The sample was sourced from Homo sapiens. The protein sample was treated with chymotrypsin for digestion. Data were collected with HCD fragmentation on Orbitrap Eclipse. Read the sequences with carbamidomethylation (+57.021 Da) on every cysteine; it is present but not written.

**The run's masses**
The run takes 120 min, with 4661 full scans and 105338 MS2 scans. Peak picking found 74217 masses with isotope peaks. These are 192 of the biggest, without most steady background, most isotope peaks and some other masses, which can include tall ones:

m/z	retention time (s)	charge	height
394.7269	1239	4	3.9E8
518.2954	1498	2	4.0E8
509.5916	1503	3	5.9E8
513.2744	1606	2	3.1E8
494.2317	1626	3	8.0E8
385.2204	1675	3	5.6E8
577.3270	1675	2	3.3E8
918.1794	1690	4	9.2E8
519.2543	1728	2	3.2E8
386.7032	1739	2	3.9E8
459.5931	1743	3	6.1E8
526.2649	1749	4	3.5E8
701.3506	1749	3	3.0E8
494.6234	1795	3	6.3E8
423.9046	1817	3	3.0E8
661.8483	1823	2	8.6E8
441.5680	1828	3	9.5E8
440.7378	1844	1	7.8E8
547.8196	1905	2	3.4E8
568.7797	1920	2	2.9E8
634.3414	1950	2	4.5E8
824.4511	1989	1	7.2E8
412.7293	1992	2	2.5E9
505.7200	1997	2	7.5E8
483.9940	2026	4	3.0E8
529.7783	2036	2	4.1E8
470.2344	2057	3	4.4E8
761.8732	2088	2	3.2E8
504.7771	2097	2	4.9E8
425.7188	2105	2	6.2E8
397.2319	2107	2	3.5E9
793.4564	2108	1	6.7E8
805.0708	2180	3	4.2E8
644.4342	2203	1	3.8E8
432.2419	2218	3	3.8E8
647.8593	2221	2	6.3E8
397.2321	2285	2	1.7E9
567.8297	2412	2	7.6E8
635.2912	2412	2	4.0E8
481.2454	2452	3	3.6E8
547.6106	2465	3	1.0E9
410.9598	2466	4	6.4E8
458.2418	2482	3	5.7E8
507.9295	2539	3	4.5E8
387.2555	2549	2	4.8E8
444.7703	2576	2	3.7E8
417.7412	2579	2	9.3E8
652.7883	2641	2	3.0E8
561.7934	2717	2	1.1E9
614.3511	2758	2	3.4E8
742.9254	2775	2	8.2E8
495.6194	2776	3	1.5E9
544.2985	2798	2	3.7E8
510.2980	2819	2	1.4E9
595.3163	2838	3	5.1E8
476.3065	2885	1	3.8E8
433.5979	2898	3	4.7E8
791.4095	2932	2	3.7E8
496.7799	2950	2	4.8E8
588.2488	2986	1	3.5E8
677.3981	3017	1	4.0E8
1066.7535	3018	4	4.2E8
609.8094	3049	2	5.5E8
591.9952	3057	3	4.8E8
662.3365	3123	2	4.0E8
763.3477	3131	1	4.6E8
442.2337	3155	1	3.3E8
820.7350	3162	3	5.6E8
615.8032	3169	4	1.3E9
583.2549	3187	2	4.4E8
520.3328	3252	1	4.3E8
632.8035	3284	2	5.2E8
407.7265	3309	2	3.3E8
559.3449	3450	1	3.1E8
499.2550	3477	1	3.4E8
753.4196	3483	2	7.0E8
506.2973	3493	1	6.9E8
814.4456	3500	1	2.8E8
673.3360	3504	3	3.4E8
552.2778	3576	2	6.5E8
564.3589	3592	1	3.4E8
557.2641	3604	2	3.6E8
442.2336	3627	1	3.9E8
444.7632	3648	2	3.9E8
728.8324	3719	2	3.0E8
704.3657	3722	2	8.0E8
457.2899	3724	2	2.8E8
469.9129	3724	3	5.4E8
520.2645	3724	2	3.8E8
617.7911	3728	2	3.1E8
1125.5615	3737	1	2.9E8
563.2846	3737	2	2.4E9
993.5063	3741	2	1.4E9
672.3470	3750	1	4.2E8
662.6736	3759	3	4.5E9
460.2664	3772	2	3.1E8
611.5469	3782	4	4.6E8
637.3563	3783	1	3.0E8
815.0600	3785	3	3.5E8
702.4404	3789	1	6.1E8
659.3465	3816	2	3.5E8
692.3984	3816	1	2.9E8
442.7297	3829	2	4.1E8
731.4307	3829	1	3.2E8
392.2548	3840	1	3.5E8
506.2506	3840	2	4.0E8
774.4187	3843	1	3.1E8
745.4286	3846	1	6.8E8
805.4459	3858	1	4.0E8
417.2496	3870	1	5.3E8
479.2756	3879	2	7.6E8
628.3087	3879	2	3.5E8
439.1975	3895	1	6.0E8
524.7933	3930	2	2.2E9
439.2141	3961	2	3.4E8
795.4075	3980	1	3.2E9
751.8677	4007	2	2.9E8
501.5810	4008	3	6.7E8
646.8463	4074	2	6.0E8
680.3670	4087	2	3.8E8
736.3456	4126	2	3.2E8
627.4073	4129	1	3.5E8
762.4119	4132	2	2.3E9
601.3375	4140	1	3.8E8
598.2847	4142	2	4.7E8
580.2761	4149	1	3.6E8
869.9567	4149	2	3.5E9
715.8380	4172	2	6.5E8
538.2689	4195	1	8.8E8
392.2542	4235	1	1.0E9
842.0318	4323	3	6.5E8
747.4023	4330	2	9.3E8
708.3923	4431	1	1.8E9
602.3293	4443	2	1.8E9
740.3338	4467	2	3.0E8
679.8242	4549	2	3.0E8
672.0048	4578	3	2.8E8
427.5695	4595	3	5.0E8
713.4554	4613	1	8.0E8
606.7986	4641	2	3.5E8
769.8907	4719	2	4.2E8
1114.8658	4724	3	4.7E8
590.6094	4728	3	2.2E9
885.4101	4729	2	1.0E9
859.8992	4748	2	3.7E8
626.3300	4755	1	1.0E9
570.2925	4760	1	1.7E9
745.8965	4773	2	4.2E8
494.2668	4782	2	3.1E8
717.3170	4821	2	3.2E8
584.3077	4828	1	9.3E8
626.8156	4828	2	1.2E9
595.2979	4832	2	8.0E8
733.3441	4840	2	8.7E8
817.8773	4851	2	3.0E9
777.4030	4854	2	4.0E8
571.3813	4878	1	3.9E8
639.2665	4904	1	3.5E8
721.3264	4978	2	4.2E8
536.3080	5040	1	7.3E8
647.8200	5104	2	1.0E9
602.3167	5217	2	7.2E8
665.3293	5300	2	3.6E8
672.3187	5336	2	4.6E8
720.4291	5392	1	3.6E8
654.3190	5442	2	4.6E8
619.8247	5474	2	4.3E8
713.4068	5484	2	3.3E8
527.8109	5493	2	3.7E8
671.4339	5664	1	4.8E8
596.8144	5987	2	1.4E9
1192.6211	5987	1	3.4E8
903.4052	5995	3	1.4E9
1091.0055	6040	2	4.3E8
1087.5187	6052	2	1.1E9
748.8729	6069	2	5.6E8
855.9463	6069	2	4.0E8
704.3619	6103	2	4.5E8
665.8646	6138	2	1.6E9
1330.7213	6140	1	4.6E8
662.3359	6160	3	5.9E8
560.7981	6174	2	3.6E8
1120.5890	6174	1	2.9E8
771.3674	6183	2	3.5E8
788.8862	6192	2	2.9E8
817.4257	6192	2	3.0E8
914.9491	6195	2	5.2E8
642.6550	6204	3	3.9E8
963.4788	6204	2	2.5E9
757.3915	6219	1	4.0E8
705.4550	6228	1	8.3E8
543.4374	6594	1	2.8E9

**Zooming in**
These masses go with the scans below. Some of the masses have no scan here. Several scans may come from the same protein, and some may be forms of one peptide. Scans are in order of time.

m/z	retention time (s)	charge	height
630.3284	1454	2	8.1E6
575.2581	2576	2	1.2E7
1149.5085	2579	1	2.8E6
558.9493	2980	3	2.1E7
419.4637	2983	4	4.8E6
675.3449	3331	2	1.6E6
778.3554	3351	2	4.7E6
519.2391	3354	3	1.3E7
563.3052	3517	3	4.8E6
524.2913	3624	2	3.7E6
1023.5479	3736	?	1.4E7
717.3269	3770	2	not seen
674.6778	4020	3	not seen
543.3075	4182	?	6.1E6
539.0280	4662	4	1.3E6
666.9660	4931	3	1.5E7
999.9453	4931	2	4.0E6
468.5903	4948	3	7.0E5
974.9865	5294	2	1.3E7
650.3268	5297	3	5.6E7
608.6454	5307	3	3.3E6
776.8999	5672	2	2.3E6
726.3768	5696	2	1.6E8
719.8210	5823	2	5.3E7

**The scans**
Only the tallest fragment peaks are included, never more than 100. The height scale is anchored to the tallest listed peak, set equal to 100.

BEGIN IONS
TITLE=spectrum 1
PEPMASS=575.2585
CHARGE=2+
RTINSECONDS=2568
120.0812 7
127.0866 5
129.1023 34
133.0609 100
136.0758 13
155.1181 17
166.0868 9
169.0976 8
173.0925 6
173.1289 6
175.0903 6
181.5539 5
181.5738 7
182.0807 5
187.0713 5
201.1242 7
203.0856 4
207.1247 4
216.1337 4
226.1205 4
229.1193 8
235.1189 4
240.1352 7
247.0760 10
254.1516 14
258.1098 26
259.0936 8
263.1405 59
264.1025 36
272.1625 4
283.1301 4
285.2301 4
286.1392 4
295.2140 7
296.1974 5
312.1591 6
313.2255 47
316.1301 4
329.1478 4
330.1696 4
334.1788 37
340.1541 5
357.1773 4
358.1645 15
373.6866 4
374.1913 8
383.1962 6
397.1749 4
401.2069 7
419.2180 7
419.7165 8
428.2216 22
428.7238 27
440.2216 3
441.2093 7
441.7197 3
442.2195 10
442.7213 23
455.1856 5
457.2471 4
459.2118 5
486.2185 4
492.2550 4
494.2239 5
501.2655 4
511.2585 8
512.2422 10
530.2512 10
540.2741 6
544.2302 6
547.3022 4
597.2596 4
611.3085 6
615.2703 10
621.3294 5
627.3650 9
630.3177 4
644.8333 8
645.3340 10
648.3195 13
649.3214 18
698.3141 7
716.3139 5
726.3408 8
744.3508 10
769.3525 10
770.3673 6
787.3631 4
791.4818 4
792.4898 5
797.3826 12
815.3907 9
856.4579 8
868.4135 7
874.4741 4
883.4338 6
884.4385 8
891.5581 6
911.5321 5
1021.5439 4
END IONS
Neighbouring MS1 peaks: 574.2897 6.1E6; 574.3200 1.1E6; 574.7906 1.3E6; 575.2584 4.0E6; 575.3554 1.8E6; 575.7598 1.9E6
Peak assignments:
ion	m/z
y(1) +N	133.0609
y(2) +M	264.1025
b(2) +AT	173.0925
b(3) +V	272.1625
b(4) +E	401.2069
b(5) +E	530.2512
b(7) +VD	744.3508
b(8) +A	815.3907
y(2)-NH3	247.0760
b(3)-H2O	254.1516
b(4)-H2O	383.1962
b(5)-H2O	512.2422
b(6)-H2O	611.3085
b(7)-H2O	726.3408
b(8)-H2O	797.3826
b(9)-H2O	868.4135
int. DAA	258.1098
int. TVE-H2O	312.1591
int. TVE	330.1696
int. VEE-H2O	340.1541
int. VDAA	357.1773
int. VEE	358.1645
int. TVEE	459.2118
Candidates: {"ATVEEVDAAMN": "99%"}
From: Heterogeneous nuclear ribonucleoprotein A1 (HNRNPA1, P09651) (or a close relative)

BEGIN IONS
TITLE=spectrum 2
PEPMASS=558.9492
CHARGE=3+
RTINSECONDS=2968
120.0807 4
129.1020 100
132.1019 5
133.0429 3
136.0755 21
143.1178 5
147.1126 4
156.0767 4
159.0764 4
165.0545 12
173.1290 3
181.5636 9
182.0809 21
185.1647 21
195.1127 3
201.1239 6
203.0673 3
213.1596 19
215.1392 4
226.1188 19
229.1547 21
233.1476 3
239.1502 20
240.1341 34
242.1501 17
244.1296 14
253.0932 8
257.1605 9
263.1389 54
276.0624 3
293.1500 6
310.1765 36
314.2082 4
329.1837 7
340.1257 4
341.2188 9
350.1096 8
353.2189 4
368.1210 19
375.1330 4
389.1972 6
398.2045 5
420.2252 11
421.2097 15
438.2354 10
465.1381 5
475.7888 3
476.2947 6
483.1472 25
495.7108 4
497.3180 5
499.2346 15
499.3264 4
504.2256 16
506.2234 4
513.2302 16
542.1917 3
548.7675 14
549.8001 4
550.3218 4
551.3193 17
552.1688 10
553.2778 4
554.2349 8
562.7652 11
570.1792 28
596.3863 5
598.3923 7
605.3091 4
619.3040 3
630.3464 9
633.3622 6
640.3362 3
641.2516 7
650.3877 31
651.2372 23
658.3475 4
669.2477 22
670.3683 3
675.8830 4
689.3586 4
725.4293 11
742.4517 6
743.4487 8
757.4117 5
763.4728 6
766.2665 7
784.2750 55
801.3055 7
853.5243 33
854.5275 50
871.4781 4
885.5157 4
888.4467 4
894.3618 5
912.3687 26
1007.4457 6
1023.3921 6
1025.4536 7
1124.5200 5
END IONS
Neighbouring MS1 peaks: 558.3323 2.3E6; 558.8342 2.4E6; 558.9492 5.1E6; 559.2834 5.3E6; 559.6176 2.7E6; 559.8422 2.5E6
Peak assignments:
ion	m/z
y(1) +Y	182.0809
y(2) +K	310.1765
y(3) +Q	438.2354
y(4) +I	551.3193
y(5) +V	650.3877
y(6) +I	763.4728
b(3) +DDH	368.1210
b(4) +D	483.1472
b(5) +S	570.1792
b(6) +V	669.2477
b(7) +D	784.2750
b(8) +K	912.3687
b(9) +I	1025.4536
b(9)++	513.2302
b(10) +V	1124.5200
b(10)++	562.7652
b(11)++ +I	619.3040
y(2)-NH3	293.1500
y(3)-H2O	420.2252
y(3)-NH3	421.2097
y(5)-NH3	633.3622
b(3)-H2O	350.1096
b(4)-H2O	465.1381
b(5)-H2O	552.1688
b(6)-H2O	651.2372
b(7)-H2O	766.2665
b(8)-H2O	894.3618
b(9)-H2O	1007.4457
b(9)-H2O++	504.2256
a(2)	203.0673
a(3)	340.1257
a(6)	641.2516
parent-NH3+++	553.2778
int. VIQ	341.2188
Y immonium	136.0755
Candidates: {"DDHDSVDKIVIQKY": "99%"}
From: Heterogeneous nuclear ribonucleoprotein A1 (HNRNPA1, P09651) (or a close relative)

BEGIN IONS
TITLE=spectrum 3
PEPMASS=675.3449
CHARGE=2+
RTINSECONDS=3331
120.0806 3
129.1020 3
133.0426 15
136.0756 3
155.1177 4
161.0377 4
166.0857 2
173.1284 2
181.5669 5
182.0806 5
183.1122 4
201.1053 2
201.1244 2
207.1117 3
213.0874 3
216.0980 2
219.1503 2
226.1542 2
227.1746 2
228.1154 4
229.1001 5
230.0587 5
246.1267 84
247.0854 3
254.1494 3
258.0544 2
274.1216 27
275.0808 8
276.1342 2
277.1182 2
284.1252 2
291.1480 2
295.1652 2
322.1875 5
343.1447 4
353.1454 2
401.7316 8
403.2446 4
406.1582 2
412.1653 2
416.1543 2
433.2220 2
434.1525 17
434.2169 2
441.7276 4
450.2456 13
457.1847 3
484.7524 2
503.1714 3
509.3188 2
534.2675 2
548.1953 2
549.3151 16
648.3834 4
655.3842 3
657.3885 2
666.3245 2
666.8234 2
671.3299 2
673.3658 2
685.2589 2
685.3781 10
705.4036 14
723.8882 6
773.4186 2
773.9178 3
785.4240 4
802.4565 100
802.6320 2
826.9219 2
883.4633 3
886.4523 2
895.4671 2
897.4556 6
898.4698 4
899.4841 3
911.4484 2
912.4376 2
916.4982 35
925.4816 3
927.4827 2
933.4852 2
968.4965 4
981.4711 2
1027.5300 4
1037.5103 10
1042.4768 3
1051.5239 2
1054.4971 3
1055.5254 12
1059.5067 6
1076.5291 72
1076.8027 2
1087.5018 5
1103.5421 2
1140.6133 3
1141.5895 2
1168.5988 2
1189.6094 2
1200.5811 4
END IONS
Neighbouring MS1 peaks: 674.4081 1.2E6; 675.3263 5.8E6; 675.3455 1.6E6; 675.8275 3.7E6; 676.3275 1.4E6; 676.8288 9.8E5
Peak assignments:
ion	m/z
y(1) +Y	182.0806
y(2) +I	295.1652
y(10)	1103.5421
b(3) +VFR	403.2446
b(6) +PGQ	685.3781
b(8) +PD	897.4556
b(9) +A	968.4965
b(9)++	484.7524
b(10) +S	1055.5254
b(11) +I	1168.5988
b(10)-H2O	1037.5103
a(2)	219.1503
a(10)	1027.5300
a(11)	1140.6133
F immonium	120.0806
Y immonium	136.0756
Candidates: {"VFRPGQPDASIY": "90%"}
From: Patatin-like phospholipase domain-containing protein 6 (PNPLA6, Q8IY17)
Another precursor seems to contribute: CICNPGVVRQF/2 at m/z 675.33, with y(1) 166.0857, b(2) 274.1216, b(3) 434.1525, y(3) 450.2456, b(4) 548.1953, y(4) 549.3151, y(5) 648.3834, y(6) 705.4036, y(7) 802.4565, y(8) 916.4982, y(9) 1076.5291, y(10) 1189.6094

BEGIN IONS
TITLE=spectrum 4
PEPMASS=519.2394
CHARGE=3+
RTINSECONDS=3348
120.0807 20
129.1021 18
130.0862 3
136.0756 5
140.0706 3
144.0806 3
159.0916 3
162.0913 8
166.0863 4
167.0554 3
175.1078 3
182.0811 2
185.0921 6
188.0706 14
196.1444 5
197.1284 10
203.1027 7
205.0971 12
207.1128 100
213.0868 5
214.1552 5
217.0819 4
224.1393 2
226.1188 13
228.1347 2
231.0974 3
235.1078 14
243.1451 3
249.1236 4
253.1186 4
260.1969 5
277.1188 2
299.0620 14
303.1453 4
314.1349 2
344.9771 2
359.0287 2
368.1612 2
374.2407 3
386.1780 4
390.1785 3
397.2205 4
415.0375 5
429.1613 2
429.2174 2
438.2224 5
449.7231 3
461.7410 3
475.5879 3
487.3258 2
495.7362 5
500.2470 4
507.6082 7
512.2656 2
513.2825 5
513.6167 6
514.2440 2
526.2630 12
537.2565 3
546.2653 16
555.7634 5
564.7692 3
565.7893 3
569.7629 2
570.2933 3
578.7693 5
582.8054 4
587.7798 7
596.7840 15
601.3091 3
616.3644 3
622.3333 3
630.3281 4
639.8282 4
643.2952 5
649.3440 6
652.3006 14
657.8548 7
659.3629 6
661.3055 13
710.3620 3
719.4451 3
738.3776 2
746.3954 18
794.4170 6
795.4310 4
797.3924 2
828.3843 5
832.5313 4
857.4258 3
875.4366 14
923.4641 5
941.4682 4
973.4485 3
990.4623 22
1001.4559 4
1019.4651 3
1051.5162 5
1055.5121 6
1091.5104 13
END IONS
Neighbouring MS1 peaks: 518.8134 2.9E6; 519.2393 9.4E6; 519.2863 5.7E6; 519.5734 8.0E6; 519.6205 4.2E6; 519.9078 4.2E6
Peak assignments:
ion	m/z
y(1) +F	166.0863
y(2) +H	303.1453
y(3) +S	390.1785
y(5) +LR	659.3629
y(6) +S	746.3954
y(7) +E	875.4366
y(7)++	438.2224
y(8) +D	990.4623
y(8)++	495.7362
y(9) +T	1091.5104
y(9)++	546.2653
y(10)++ +T	596.7840
y(11)++ +E	661.3055
b(2) +SF	235.1078
y(7)-H2O	857.4258
y(7)-H2O++	429.2174
y(9)-H2O++	537.2565
y(10)-H2O++	587.7798
y(11)-H2O++	652.3006
a(2)	207.1128
int. TT-CO	175.1078
int. TT-H2O	185.0921
int. TT	203.1027
int. ET-H2O	213.0868
int. TD	217.0819
int. ET	231.0974
int. FE-CO	249.1236
int. FE	277.1188
F immonium	120.0807
Candidates: {"SFETTDESLRSHF": "99%"}
From: Heterogeneous nuclear ribonucleoprotein A1 (HNRNPA1, P09651) (or a close relative)

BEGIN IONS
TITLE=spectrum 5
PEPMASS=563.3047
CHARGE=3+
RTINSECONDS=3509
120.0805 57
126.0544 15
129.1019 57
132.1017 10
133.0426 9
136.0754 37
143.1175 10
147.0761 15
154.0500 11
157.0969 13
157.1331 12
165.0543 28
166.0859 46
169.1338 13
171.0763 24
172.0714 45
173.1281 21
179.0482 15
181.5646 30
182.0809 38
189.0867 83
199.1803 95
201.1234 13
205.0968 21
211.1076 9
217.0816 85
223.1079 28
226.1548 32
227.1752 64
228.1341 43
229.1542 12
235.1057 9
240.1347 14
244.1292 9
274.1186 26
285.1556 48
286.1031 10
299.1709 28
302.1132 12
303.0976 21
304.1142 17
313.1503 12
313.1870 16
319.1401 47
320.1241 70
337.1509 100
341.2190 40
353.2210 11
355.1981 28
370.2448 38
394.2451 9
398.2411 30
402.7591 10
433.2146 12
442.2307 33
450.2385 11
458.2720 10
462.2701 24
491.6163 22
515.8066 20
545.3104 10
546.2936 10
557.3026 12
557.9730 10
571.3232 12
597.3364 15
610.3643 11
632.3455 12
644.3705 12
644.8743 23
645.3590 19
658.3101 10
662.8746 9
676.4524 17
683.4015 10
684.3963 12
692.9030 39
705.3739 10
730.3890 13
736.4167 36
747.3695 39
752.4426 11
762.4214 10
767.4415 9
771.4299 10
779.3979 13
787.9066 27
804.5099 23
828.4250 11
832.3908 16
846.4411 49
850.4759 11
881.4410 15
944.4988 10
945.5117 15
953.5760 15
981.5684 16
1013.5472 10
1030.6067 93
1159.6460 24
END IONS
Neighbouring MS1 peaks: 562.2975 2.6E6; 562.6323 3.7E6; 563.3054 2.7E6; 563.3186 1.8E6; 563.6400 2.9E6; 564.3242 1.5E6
Peak assignments:
ion	m/z
y(1) +F	166.0859
y(5)	676.4524
y(6) +Q	804.5099
y(6)++	402.7591
y(8) +PE	1030.6067
y(8)++	515.8066
y(9) +E	1159.6460
y(10)++ +K	644.3705
y(11)++ +P	692.9030
y(11)+++	462.2701
y(12)++ +S	736.4167
b(2) +SE	217.0816
b(3) +S	304.1142
b(6) +PKE	658.3101
b(12)++	705.3739
y(6)-NH3++	394.2451
y(7)-H2O++	458.2720
y(9)-H2O++	571.3232
b(3)-H2O	286.1031
a(2)	189.0867
parent-H2O+++	557.3026
int. SPK	313.1870
int. PKE	355.1981
int. ESPK	442.2307
int. PEQLRK	752.4426
F immonium	120.0805
Candidates: {"SESPKEPEQLRKLF": "99%"}
From: Heterogeneous nuclear ribonucleoprotein A1 (HNRNPA1, P09651) (or a close relative)

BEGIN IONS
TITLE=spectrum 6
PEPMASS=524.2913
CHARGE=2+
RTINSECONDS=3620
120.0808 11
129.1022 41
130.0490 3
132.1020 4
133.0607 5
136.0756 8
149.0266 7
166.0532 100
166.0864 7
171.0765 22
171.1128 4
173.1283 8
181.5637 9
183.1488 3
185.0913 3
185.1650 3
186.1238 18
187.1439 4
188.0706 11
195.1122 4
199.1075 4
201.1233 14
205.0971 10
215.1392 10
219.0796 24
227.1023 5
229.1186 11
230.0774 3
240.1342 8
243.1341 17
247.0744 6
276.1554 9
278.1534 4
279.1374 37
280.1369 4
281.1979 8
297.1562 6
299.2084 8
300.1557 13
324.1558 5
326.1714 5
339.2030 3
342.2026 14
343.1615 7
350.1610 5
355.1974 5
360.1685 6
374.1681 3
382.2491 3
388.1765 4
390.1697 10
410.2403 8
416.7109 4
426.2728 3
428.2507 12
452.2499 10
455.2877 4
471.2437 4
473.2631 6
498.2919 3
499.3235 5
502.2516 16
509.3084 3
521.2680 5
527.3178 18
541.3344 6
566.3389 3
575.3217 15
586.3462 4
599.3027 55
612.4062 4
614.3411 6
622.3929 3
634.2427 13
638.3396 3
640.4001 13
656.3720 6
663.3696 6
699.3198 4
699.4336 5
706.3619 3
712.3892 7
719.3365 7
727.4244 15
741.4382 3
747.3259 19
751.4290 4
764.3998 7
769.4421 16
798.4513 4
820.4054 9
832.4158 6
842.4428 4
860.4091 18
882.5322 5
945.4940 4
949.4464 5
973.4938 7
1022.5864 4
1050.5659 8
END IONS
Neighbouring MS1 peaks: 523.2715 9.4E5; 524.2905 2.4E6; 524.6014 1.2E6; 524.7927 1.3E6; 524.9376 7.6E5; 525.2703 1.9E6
Peak assignments:
ion	m/z
y(1) +M[Oxidation]	166.0532
y(2) +I	279.1374
y(4) +IE	521.2680
b(2) +GK	186.1238
b(3) +I	299.2084
b(4) +E	428.2507
b(5) +V	527.3178
b(6) +I	640.4001
b(7) +E	769.4421
b(8) +I	882.5322
y(2)-CH4SO	215.1392
y(3)-H2O	390.1697
b(3)-H2O	281.1979
b(4)-H2O	410.2403
b(5)-H2O	509.3084
b(6)-H2O	622.3929
b(7)-H2O	751.4290
a(5)	499.3235
a(6)	612.4062
int. IEV	342.2026
int. IEVI	455.2877
int. EVIE	471.2437
Candidates: {"GKIEVIEIM[Oxidation]": "99%"}
From: Heterogeneous nuclear ribonucleoprotein A1 (HNRNPA1, P09651) (or a close relative)

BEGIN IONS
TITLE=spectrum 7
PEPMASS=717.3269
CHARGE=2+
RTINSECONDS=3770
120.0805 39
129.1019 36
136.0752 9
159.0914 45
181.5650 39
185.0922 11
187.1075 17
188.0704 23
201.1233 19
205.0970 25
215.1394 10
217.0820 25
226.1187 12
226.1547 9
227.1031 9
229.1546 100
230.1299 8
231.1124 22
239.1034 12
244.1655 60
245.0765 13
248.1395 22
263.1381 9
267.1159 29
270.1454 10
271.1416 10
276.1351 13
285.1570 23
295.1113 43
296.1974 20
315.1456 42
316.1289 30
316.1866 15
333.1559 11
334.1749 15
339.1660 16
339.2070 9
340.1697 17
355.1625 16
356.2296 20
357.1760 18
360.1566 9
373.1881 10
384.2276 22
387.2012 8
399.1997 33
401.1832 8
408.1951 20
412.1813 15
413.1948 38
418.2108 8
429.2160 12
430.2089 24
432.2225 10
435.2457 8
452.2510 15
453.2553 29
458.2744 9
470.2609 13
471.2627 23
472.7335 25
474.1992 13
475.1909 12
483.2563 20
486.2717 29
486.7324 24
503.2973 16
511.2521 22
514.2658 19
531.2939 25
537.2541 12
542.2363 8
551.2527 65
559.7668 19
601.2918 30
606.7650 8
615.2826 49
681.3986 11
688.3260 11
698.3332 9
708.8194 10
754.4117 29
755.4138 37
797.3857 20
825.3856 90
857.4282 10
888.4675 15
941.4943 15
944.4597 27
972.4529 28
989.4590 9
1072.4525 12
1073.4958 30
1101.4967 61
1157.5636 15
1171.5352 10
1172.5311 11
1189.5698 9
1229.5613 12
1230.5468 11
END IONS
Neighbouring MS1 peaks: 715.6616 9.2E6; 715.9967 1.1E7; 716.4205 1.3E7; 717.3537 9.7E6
Peak assignments:
ion	m/z
y(1) +W	205.0970
y(2) +Q	333.1559
y(7)	989.4590
y(9) +SL	1189.5698
b(2) +DE	245.0765
b(5) +SLR	601.2918
b(6) +S	688.3260
b(7) +H	825.3856
b(7)++	413.1948
b(8) +F	972.4529
b(8)++	486.7324
b(9) +E	1101.4967
b(9)++	551.2527
b(10) +Q	1229.5613
b(10)++	615.2826
y(2)-H2O	315.1456
y(2)-NH3	316.1289
b(10)-NH3++	606.7650
a(2)	217.0820
a(7)	797.3857
a(8)	944.4597
a(9)	1073.4958
parent-NH3++	708.8194
int. HFEQ	542.2363
F immonium	120.0805
W immonium	159.0914
Candidates: {"DESLRSHFEQW": "99%"}
From: Heterogeneous nuclear ribonucleoprotein A1 (HNRNPA1, P09651) (or a close relative)

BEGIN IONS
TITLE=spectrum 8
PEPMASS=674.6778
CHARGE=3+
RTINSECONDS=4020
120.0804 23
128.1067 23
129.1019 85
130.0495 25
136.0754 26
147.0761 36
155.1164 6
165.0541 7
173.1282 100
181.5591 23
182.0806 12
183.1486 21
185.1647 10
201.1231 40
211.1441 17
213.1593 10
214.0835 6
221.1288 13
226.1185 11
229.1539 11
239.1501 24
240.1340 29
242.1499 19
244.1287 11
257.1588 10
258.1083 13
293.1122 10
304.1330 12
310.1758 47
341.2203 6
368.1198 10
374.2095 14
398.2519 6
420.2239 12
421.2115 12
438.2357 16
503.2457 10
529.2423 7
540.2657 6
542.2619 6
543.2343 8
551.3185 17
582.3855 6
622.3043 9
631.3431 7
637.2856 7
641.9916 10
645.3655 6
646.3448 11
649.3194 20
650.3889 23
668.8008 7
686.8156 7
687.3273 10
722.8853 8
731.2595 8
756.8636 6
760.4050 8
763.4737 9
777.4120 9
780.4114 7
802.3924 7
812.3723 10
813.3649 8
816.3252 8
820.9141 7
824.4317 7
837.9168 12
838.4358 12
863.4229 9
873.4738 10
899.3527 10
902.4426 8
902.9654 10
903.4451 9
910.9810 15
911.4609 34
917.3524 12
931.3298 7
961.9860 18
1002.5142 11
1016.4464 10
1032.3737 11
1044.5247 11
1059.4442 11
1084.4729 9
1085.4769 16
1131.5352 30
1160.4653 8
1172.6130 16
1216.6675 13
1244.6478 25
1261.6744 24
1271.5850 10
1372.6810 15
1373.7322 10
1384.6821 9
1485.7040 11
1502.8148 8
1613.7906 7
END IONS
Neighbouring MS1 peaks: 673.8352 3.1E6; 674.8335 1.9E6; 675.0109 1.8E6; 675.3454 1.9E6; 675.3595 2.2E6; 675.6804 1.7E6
Compared with scan 2, this peptide measures about 347.19 Da heavier. Shared peaks include that scan's y(1), y(2), y(3), y(4), y(5) and y(6). Shifted by that mass, divided by the ion's charge: that scan's b(5) to 917.3524 (b(8) here), b(6) to 1016.4464 (b(9) here), b(9)++ to 686.8156 (b(12)++ here).
Peak assignments:
ion	m/z
y(1) +Y	182.0806
y(2) +K	310.1758
y(3) +Q	438.2357
y(4) +I	551.3185
y(5) +V	650.3889
y(6) +I	763.4737
y(12)++	722.8853
y(13)++ +D	780.4114
y(14)++ +D	837.9168
y(15)++ +F	911.4609
y(16)++ +T	961.9860
b(2) +VT	201.1231
b(8)	917.3524
b(9) +V	1016.4464
b(12)++ +DKI	686.8156
y(2)-NH3++	147.0761
y(3)-H2O	420.2239
y(3)-NH3	421.2115
y(11)-H2O++	645.3655
y(15)-H2O++	902.4426
b(8)-H2O	899.3527
a(2)	173.1282
int. VIQ	341.2203
int. DDH	368.1198
F immonium	120.0804
Y immonium	136.0754
Candidates: {"VTFDDHDSVDKIVIQKY": "99%"}
From: Heterogeneous nuclear ribonucleoprotein A1 (HNRNPA1, P09651) (or a close relative)

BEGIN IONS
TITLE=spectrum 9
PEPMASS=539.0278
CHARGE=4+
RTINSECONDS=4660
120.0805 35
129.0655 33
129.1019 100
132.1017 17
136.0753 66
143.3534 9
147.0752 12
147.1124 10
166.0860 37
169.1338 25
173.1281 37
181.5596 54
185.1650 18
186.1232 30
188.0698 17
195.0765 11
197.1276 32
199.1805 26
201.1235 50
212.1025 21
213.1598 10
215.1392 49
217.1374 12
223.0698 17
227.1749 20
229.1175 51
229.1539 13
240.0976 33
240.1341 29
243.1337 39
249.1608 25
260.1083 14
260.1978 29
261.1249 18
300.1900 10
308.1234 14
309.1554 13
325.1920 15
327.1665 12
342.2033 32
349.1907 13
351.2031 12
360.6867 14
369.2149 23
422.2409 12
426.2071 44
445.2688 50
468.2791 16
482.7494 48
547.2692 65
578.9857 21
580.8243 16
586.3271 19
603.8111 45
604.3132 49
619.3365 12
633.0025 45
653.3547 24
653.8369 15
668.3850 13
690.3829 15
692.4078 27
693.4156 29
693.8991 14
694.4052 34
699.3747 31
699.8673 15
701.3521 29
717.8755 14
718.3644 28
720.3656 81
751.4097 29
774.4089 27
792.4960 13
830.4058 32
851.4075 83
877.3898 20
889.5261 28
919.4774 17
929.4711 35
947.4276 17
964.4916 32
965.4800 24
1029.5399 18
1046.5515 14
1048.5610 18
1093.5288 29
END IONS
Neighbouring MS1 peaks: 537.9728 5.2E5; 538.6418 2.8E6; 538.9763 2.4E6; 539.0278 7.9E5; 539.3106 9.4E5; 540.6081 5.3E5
Peak assignments:
ion	m/z
y(1) +K	147.1124
y(7)	720.3656
y(7)++	360.6867
y(8) +M	851.4075
y(8)++	426.2071
y(9) +I	964.4916
y(9)++	482.7494
y(10) +E	1093.5288
y(10)++	547.2692
y(11)++ +I	603.8111
y(12)++ +V	653.3547
y(13)++ +E	717.8755
y(14)++ +I	774.4089
y(1)-H2O	129.1019
y(2)-H2O	186.1232
y(4)-NH3++	166.0860
b(2)-H2O	240.0976
b(6)-H2O	701.3521
b(7)-H2O	830.4058
b(8)-H2O	929.4711
int. IEV	342.2033
int. YGK	349.1907
Y immonium	136.0753
y(11)++ 13C	604.3132
Candidates: {"EQYGKIEVIEIMTDRGSGK": "99%"}
From: Heterogeneous nuclear ribonucleoprotein A1 (HNRNPA1, P09651) (or a close relative)

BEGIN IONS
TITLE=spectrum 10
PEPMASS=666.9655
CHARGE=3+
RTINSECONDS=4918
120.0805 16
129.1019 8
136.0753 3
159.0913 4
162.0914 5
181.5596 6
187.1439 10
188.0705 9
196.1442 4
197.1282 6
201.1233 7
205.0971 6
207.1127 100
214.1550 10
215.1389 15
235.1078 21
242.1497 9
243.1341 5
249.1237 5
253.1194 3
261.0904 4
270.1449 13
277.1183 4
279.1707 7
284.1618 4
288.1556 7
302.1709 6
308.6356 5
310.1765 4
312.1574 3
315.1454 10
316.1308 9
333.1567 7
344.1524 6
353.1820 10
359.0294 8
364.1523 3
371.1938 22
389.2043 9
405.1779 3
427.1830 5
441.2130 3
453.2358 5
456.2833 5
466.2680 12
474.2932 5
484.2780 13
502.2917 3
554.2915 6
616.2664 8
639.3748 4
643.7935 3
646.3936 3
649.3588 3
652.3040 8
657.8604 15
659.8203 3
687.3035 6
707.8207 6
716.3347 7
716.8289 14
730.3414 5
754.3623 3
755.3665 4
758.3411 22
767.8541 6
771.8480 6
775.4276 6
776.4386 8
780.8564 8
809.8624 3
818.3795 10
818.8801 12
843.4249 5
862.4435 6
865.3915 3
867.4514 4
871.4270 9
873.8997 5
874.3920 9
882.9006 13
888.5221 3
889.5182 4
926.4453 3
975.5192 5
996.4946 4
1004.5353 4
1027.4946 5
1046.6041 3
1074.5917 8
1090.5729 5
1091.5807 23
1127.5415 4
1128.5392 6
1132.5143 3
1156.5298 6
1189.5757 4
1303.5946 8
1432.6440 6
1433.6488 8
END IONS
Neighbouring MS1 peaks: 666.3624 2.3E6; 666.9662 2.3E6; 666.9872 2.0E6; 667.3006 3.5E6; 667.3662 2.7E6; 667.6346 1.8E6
Relative to scan 4, this peptide measures about 443.18 Da heavier. Recurring here: scan 4's b(2). Shifted by that mass, divided by the ion's charge: scan 4's y(6) to 1189.5757 (y(9) here), y(7)++ to 659.8203 (y(10)++ here), y(8) to 1433.6488 (y(11) here), y(9)++ to 767.8541 (y(12)++ here), y(10)++ to 818.3795 (y(13)++ here).
Peak assignments:
ion	m/z
y(1) +W	205.0971
y(2) +Q	333.1567
y(9)	1189.5757
y(10)++ +E	659.8203
y(11) +D	1433.6488
y(12)++ +T	767.8541
y(13)++ +T	818.3795
y(14)++ +E	882.9006
b(2) +SF	235.1078
b(3) +E	364.1523
y(2)-H2O	315.1454
y(2)-NH3	316.1308
y(13)-NH3++	809.8624
y(14)-H2O++	873.8997
y(14)-NH3++	874.3920
b(12)-NH3++	687.3035
a(2)	207.1127
int. FEQ	405.1779
F immonium	120.0805
W immonium	159.0913
y(13)++ 13C	818.8801
Candidates: {"SFETTDESLRSHFEQW": "99%"}
From: Heterogeneous nuclear ribonucleoprotein A1 (HNRNPA1, P09651) (or a close relative)

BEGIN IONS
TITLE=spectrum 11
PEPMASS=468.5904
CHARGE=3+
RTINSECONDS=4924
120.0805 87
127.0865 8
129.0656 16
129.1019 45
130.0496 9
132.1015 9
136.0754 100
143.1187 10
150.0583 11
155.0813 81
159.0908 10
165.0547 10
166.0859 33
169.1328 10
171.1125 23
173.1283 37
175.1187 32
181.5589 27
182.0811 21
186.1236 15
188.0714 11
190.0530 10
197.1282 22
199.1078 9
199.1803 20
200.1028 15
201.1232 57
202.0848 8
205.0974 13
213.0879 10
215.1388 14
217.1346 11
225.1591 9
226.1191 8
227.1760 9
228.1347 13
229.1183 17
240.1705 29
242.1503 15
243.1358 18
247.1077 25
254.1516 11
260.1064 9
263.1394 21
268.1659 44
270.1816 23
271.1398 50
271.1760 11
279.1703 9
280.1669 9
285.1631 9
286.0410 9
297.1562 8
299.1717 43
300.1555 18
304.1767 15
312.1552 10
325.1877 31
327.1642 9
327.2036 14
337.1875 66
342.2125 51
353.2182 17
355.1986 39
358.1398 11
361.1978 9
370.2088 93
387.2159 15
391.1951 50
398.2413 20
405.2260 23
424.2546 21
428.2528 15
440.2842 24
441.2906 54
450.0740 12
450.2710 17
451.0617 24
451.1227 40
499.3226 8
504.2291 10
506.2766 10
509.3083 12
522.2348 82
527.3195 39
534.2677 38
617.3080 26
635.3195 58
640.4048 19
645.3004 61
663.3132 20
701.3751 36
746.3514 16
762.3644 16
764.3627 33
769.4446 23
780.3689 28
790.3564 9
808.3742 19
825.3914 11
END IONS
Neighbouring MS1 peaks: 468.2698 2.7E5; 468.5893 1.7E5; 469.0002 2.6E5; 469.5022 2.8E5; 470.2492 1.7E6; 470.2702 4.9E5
Compared with scan 6, the neutral mass is about 356.18 Da heavier. The peaks in common include scan 6's b(2), b(4), b(5), b(6) and b(7). Shifted by that mass: scan 6's y(1) to 522.2348 (y(4) here), y(2) to 635.3195 (y(5) here).
Peak assignments:
ion	m/z
y(1) +R	175.1187
y(3) +TD	391.1951
y(4) +M	522.2348
y(5) +I	635.3195
y(6) +E	764.3627
b(2) +GK	186.1236
b(4) +IE	428.2528
b(5) +V	527.3195
b(6) +I	640.4048
b(7) +E	769.4446
y(4)-H2O	504.2291
y(5)-H2O	617.3080
y(6)-H2O	746.3514
b(5)-H2O	509.3083
a(5)	499.3226
Candidates: {"GKIEVIEIMTDR": "99%"}
From: Heterogeneous nuclear ribonucleoprotein A1 (HNRNPA1, P09651) (or a close relative)

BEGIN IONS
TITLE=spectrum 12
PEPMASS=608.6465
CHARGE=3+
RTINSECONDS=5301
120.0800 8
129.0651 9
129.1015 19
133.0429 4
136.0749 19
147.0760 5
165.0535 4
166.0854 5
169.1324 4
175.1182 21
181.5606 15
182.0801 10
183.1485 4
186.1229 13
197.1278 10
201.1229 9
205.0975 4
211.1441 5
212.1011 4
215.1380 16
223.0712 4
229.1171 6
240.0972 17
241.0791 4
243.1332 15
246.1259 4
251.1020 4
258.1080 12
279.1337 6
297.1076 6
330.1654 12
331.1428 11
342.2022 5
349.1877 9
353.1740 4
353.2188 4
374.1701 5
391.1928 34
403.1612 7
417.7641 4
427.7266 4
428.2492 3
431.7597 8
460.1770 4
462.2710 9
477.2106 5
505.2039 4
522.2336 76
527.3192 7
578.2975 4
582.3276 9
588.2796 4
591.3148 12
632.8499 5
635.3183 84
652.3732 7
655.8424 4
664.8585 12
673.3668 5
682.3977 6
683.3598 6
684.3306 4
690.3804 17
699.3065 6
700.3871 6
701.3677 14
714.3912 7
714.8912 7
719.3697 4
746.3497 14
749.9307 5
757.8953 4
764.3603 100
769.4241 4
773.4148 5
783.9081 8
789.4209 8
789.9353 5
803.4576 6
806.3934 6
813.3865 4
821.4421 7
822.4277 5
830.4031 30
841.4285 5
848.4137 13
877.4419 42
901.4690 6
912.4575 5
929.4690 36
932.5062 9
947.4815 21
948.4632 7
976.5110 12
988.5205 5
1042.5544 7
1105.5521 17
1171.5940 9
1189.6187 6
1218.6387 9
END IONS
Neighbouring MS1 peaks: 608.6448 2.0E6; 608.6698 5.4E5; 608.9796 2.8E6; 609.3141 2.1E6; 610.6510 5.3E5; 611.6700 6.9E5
Relative to scan 9, the neutral mass is about 329.16 Da lighter. Moved by the same mass: that scan's y(7) to 391.1928 (y(3) here), y(8) to 522.2336 (y(4) here), y(9) to 635.3183 (y(5) here), y(10) to 764.3603 (y(6) here).
Peak assignments:
ion	m/z
y(1) +R	175.1182
y(3) +TD	391.1928
y(4) +M	522.2336
y(5) +I	635.3183
y(6) +E	764.3603
y(7) +I	877.4419
y(8) +V	976.5110
y(9) +E	1105.5521
y(10) +I	1218.6387
y(13)++ +YGK	783.9081
b(2) +EQ	258.1080
b(6)	719.3697
b(7) +E	848.4137
b(8) +V	947.4815
b(10) +IE	1189.6187
y(3)-NH3	374.1701
y(4)-NH3	505.2039
y(6)-H2O	746.3497
y(11)-H2O++	664.8585
b(2)-H2O	240.0972
b(2)-NH3	241.0791
b(3)-H2O	403.1612
b(4)-H2O	460.1770
b(5)-H2O	588.2796
b(7)-H2O	830.4031
b(8)-H2O	929.4690
b(9)-H2O	1042.5544
b(10)-H2O	1171.5940
parent++	912.4575
int. GK	186.1229
int. EV-CO	201.1229
int. IE-CO	215.1380
int. EV	229.1171
int. IE	243.1332
int. IEV	342.2022
int. YGK	349.1877
int. GKIE	428.2492
int. YGKI	462.2710
Y immonium	136.0749
Candidates: {"EQYGKIEVIEIMTDR": "99%"}
From: Heterogeneous nuclear ribonucleoprotein A1 (HNRNPA1, P09651) (or a close relative)

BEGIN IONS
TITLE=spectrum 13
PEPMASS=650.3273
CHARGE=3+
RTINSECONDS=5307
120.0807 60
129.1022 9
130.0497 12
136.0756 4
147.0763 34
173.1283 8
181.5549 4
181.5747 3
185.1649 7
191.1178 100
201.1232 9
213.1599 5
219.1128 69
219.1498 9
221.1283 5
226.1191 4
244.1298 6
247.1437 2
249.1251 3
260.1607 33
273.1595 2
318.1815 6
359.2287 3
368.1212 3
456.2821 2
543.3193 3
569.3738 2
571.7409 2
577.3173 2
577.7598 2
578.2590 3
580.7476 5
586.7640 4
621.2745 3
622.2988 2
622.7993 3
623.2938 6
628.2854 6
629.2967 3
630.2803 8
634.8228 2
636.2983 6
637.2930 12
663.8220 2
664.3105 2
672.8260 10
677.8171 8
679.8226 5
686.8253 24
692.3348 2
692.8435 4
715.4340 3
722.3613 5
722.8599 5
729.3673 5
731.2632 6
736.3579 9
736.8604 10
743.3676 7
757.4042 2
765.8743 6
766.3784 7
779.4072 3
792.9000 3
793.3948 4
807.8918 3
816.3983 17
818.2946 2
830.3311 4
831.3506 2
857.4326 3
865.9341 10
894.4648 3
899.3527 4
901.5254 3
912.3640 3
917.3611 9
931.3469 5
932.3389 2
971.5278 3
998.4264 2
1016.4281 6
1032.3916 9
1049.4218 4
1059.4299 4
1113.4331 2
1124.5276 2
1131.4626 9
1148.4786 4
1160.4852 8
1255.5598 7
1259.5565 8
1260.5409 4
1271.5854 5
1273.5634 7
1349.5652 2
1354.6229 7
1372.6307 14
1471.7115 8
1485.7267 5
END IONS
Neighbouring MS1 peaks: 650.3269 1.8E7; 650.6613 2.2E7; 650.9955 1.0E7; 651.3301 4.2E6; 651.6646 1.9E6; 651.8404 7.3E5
Peak assignments:
ion	m/z
y(1) +Q	147.0763
y(2) +I	260.1607
y(3) +V	359.2287
y(6) +DKI	715.4340
y(10)++	577.3173
y(11)++ +D	634.8228
y(12)++ +D	692.3348
y(13)++ +F	765.8743
y(14)++ +T	816.3983
y(15)++ +V	865.9341
b(2) +AF	219.1128
b(3) +V	318.1815
b(12)	1349.5652
y(1)-NH3	130.0497
y(14)-NH3++	807.8918
a(2)	191.1178
int. VT-CO	173.1283
int. IV-CO	185.1649
int. VT	201.1232
int. IV	213.1599
int. FV-CO	219.1498
int. TF-CO	221.1283
int. DK	244.1298
int. FV	247.1437
int. TF	249.1251
int. DDH	368.1212
int. VDKI	456.2821
F immonium	120.0807
y(13)++ 13C	766.3784
Candidates: {"AFVTFDDHDSVDKIVIQ": "99%"}
From: Heterogeneous nuclear ribonucleoprotein A1 (HNRNPA1, P09651) (or a close relative)

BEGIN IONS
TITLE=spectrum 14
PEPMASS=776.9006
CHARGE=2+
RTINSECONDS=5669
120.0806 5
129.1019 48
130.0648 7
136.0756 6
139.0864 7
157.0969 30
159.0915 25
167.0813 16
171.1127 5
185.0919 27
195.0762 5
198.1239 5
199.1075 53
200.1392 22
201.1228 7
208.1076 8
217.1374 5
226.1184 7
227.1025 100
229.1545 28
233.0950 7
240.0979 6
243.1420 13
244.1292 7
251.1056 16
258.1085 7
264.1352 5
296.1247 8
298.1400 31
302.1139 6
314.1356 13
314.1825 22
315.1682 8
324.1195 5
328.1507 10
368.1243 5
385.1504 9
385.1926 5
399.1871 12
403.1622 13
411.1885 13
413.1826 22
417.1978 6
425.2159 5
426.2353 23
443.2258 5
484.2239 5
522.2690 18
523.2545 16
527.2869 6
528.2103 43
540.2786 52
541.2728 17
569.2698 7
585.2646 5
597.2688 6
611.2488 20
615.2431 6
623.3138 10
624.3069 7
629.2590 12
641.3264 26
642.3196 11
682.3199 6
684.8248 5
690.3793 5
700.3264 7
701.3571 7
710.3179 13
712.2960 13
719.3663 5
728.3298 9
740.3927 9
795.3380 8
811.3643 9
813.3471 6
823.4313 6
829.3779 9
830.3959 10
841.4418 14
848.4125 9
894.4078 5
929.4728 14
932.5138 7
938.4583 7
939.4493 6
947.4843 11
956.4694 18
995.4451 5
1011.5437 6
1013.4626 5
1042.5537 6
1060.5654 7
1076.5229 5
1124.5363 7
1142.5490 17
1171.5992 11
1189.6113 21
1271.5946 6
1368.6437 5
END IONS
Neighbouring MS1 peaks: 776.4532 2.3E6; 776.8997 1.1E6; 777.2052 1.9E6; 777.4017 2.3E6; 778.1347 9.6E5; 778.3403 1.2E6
Compared with scan 12, the neutral mass is about 271.13 Da lighter. Recurring here: scan 12's b(2), b(6), b(7), b(8) and b(10). Shifted by that mass: scan 12's y(4) to 251.1056 (y(2) here).
Peak assignments:
ion	m/z
y(2) +MT	251.1056
b(2) +EQ	258.1085
b(6)	719.3663
b(7) +E	848.4125
b(8) +V	947.4843
b(9) +I	1060.5654
b(10) +E	1189.6113
y(2)-H2O	233.0950
b(2)-H2O	240.0979
b(3)-H2O	403.1622
b(6)-H2O	701.3571
b(7)-H2O	830.3959
b(8)-H2O	929.4728
b(9)-H2O	1042.5537
b(9)-NH3++	522.2690
b(10)-H2O	1171.5992
Y immonium	136.0756
Candidates: {"EQYGKIEVIEIMT": "90%"}
From: Heterogeneous nuclear ribonucleoprotein A1 (HNRNPA1, P09651) (or a close relative)

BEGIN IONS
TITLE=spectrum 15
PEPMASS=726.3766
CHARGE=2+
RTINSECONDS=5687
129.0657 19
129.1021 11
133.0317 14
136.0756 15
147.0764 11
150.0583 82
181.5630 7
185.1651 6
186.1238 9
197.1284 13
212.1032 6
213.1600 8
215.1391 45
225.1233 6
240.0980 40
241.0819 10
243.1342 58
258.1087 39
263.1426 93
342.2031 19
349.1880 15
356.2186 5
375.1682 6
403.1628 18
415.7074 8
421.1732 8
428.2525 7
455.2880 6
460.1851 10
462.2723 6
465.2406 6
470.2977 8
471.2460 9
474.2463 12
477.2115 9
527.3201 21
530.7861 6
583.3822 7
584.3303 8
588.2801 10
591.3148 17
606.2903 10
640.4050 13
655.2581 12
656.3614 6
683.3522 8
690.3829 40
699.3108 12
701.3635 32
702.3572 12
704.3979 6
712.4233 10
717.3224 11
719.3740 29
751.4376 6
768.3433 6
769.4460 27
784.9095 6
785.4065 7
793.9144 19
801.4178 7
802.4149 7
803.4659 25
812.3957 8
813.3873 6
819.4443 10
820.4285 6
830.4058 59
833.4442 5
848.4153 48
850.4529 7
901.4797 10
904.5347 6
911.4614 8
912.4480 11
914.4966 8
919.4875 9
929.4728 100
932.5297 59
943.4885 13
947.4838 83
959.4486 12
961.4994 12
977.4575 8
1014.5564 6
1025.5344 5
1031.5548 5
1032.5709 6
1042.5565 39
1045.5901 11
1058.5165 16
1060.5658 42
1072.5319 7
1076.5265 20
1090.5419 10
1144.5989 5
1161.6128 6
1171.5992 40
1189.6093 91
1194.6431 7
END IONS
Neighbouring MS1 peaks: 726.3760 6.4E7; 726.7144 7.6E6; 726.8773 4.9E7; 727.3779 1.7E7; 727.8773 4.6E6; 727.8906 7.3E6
Against scan 14, this peptide measures about 101.05 Da lighter. Shared peaks include that scan's b(2), b(6), b(7), b(8), b(9) and b(10). Shifted by that mass: scan 14's y(2) to 150.0583 (y(1) here).
Peak assignments:
ion	m/z
y(1) +M	150.0583
y(2) +I	263.1426
y(10)	1194.6431
b(2) +EQ	258.1087
b(3) +Y	421.1732
b(5) +GK	606.2903
b(6) +I	719.3740
b(7) +E	848.4153
b(8) +V	947.4838
b(8)++	474.2463
b(9) +I	1060.5658
b(9)++	530.7861
b(10) +E	1189.6093
y(9)-NH3	1014.5564
b(2)-H2O	240.0980
b(2)-NH3	241.0819
b(3)-H2O	403.1628
b(4)-H2O	460.1851
b(5)-H2O	588.2801
b(6)-H2O	701.3635
b(7)-H2O	830.4058
b(7)-H2O++	415.7074
b(8)-H2O	929.4728
b(8)-H2O++	465.2406
b(9)-H2O	1042.5565
b(10)-H2O	1171.5992
a(8)	919.4875
a(9)	1032.5709
a(10)	1161.6128
int. VI-CO	185.1651
int. GK	186.1238
int. VI	213.1600
int. IE-CO	215.1391
int. IE-H2O	225.1233
int. IE	243.1342
int. IEV	342.2031
int. YGK	349.1880
int. IEI	356.2186
int. GKIE	428.2525
int. IEVI	455.2880
int. YGKI	462.2723
int. KIEV	470.2977
int. EVIE	471.2460
Y immonium	136.0756
Candidates: {"EQYGKIEVIEIM": "99%"}
From: Heterogeneous nuclear ribonucleoprotein A1 (HNRNPA1, P09651) (or a close relative)

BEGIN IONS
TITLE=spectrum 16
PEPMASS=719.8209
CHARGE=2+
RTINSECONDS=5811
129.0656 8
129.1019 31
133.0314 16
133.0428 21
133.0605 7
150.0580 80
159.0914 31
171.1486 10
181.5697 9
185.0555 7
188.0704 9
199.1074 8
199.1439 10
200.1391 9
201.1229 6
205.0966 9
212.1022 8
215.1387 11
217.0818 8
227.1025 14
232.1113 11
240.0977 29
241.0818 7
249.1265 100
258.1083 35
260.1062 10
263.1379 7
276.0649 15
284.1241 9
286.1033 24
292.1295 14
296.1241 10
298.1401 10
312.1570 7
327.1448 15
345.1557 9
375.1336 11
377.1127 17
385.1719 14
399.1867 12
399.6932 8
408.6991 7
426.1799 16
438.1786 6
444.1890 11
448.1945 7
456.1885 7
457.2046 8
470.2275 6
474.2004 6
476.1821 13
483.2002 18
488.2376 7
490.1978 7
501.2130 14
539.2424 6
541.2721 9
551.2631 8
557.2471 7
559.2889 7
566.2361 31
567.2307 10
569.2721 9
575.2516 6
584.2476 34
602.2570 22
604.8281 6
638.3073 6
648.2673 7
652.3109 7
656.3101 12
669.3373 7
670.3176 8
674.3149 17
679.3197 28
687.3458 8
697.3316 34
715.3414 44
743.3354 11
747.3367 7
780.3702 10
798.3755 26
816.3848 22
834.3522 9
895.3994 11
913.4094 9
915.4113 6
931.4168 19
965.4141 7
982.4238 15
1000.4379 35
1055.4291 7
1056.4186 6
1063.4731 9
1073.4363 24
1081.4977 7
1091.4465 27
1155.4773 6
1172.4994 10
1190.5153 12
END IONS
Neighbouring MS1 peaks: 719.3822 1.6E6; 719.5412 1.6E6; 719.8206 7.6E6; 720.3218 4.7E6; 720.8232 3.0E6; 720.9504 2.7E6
Peak assignments:
ion	m/z
y(1) +M	150.0580
y(2) +V	249.1265
b(2) +EQ	258.1083
b(3) +W	444.1890
b(4) +G	501.2130
b(5) +T	602.2570
b(6) +L	715.3414
b(7) +T	816.3848
b(8) +D	931.4168
b(9) +C	1091.4465
b(10) +V	1190.5153
b(2)-H2O	240.0977
b(2)-NH3	241.0818
b(3)-H2O	426.1799
b(4)-H2O	483.2002
b(5)-H2O	584.2476
b(6)-H2O	697.3316
b(7)-H2O	798.3755
b(8)-H2O	913.4094
b(9)-H2O	1073.4363
b(10)-H2O	1172.4994
a(6)	687.3458
int. VV-CO	171.1486
int. VV	199.1439
int. TL	215.1387
int. TD	217.0818
int. CV-CO	232.1113
int. CV	260.1062
int. DC	276.0649
int. WGT-H2O	327.1448
int. WGT	345.1557
int. DCV	375.1336
int. TDC	377.1127
int. DCVV	474.2004
int. TDCV	476.1821
int. LTDC	490.1978
C(cam) immonium	133.0428
W immonium	159.0914
Candidates: {"EQWGTLTDCVVM": "99%"}
From: Heterogeneous nuclear ribonucleoprotein A1 (HNRNPA1, P09651) (or a close relative)

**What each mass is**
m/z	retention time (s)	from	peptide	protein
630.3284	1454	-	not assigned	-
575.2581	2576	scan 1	ATVEEVDAAMN	HNRNPA1 (or a close relative)
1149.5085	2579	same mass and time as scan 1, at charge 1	ATVEEVDAAMN	HNRNPA1 (or a close relative)
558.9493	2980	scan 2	DDHDSVDKIVIQKY	HNRNPA1 (or a close relative)
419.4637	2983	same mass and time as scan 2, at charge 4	DDHDSVDKIVIQKY	HNRNPA1 (or a close relative)
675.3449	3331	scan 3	VFRPGQPDASIY	PNPLA6
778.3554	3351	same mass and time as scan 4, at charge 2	SFETTDESLRSHF	HNRNPA1 (or a close relative)
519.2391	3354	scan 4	SFETTDESLRSHF	HNRNPA1 (or a close relative)
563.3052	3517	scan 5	SESPKEPEQLRKLF	HNRNPA1 (or a close relative)
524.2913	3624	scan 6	GKIEVIEIM[Oxidation]	HNRNPA1 (or a close relative)
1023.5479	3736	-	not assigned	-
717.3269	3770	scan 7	DESLRSHFEQW	HNRNPA1 (or a close relative)
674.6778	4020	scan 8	VTFDDHDSVDKIVIQKY	HNRNPA1 (or a close relative)
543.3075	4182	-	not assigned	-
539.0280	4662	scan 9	EQYGKIEVIEIMTDRGSGK	HNRNPA1 (or a close relative)
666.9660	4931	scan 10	SFETTDESLRSHFEQW	HNRNPA1 (or a close relative)
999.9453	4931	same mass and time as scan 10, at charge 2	SFETTDESLRSHFEQW	HNRNPA1 (or a close relative)
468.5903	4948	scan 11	GKIEVIEIMTDR	HNRNPA1 (or a close relative)
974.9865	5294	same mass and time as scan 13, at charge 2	AFVTFDDHDSVDKIVIQ	HNRNPA1 (or a close relative)
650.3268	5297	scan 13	AFVTFDDHDSVDKIVIQ	HNRNPA1 (or a close relative)
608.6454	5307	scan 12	EQYGKIEVIEIMTDR	HNRNPA1 (or a close relative)
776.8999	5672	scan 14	EQYGKIEVIEIMT	HNRNPA1 (or a close relative)
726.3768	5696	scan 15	EQYGKIEVIEIM	HNRNPA1 (or a close relative)
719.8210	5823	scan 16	EQWGTLTDCVVM	HNRNPA1 (or a close relative)

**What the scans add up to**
- Scans 1, 2, 4, 5, 6, 7, 8, 9, 10, 11, 12, 13, 14, 15 and 16: 15 peptides of Heterogeneous nuclear ribonucleoprotein A1 (HNRNPA1, P09651). These scans cover residues 4-17, 22-46, 63-73, 126-144 and 149-167 of its 372 residues. Each could also come from a close relative.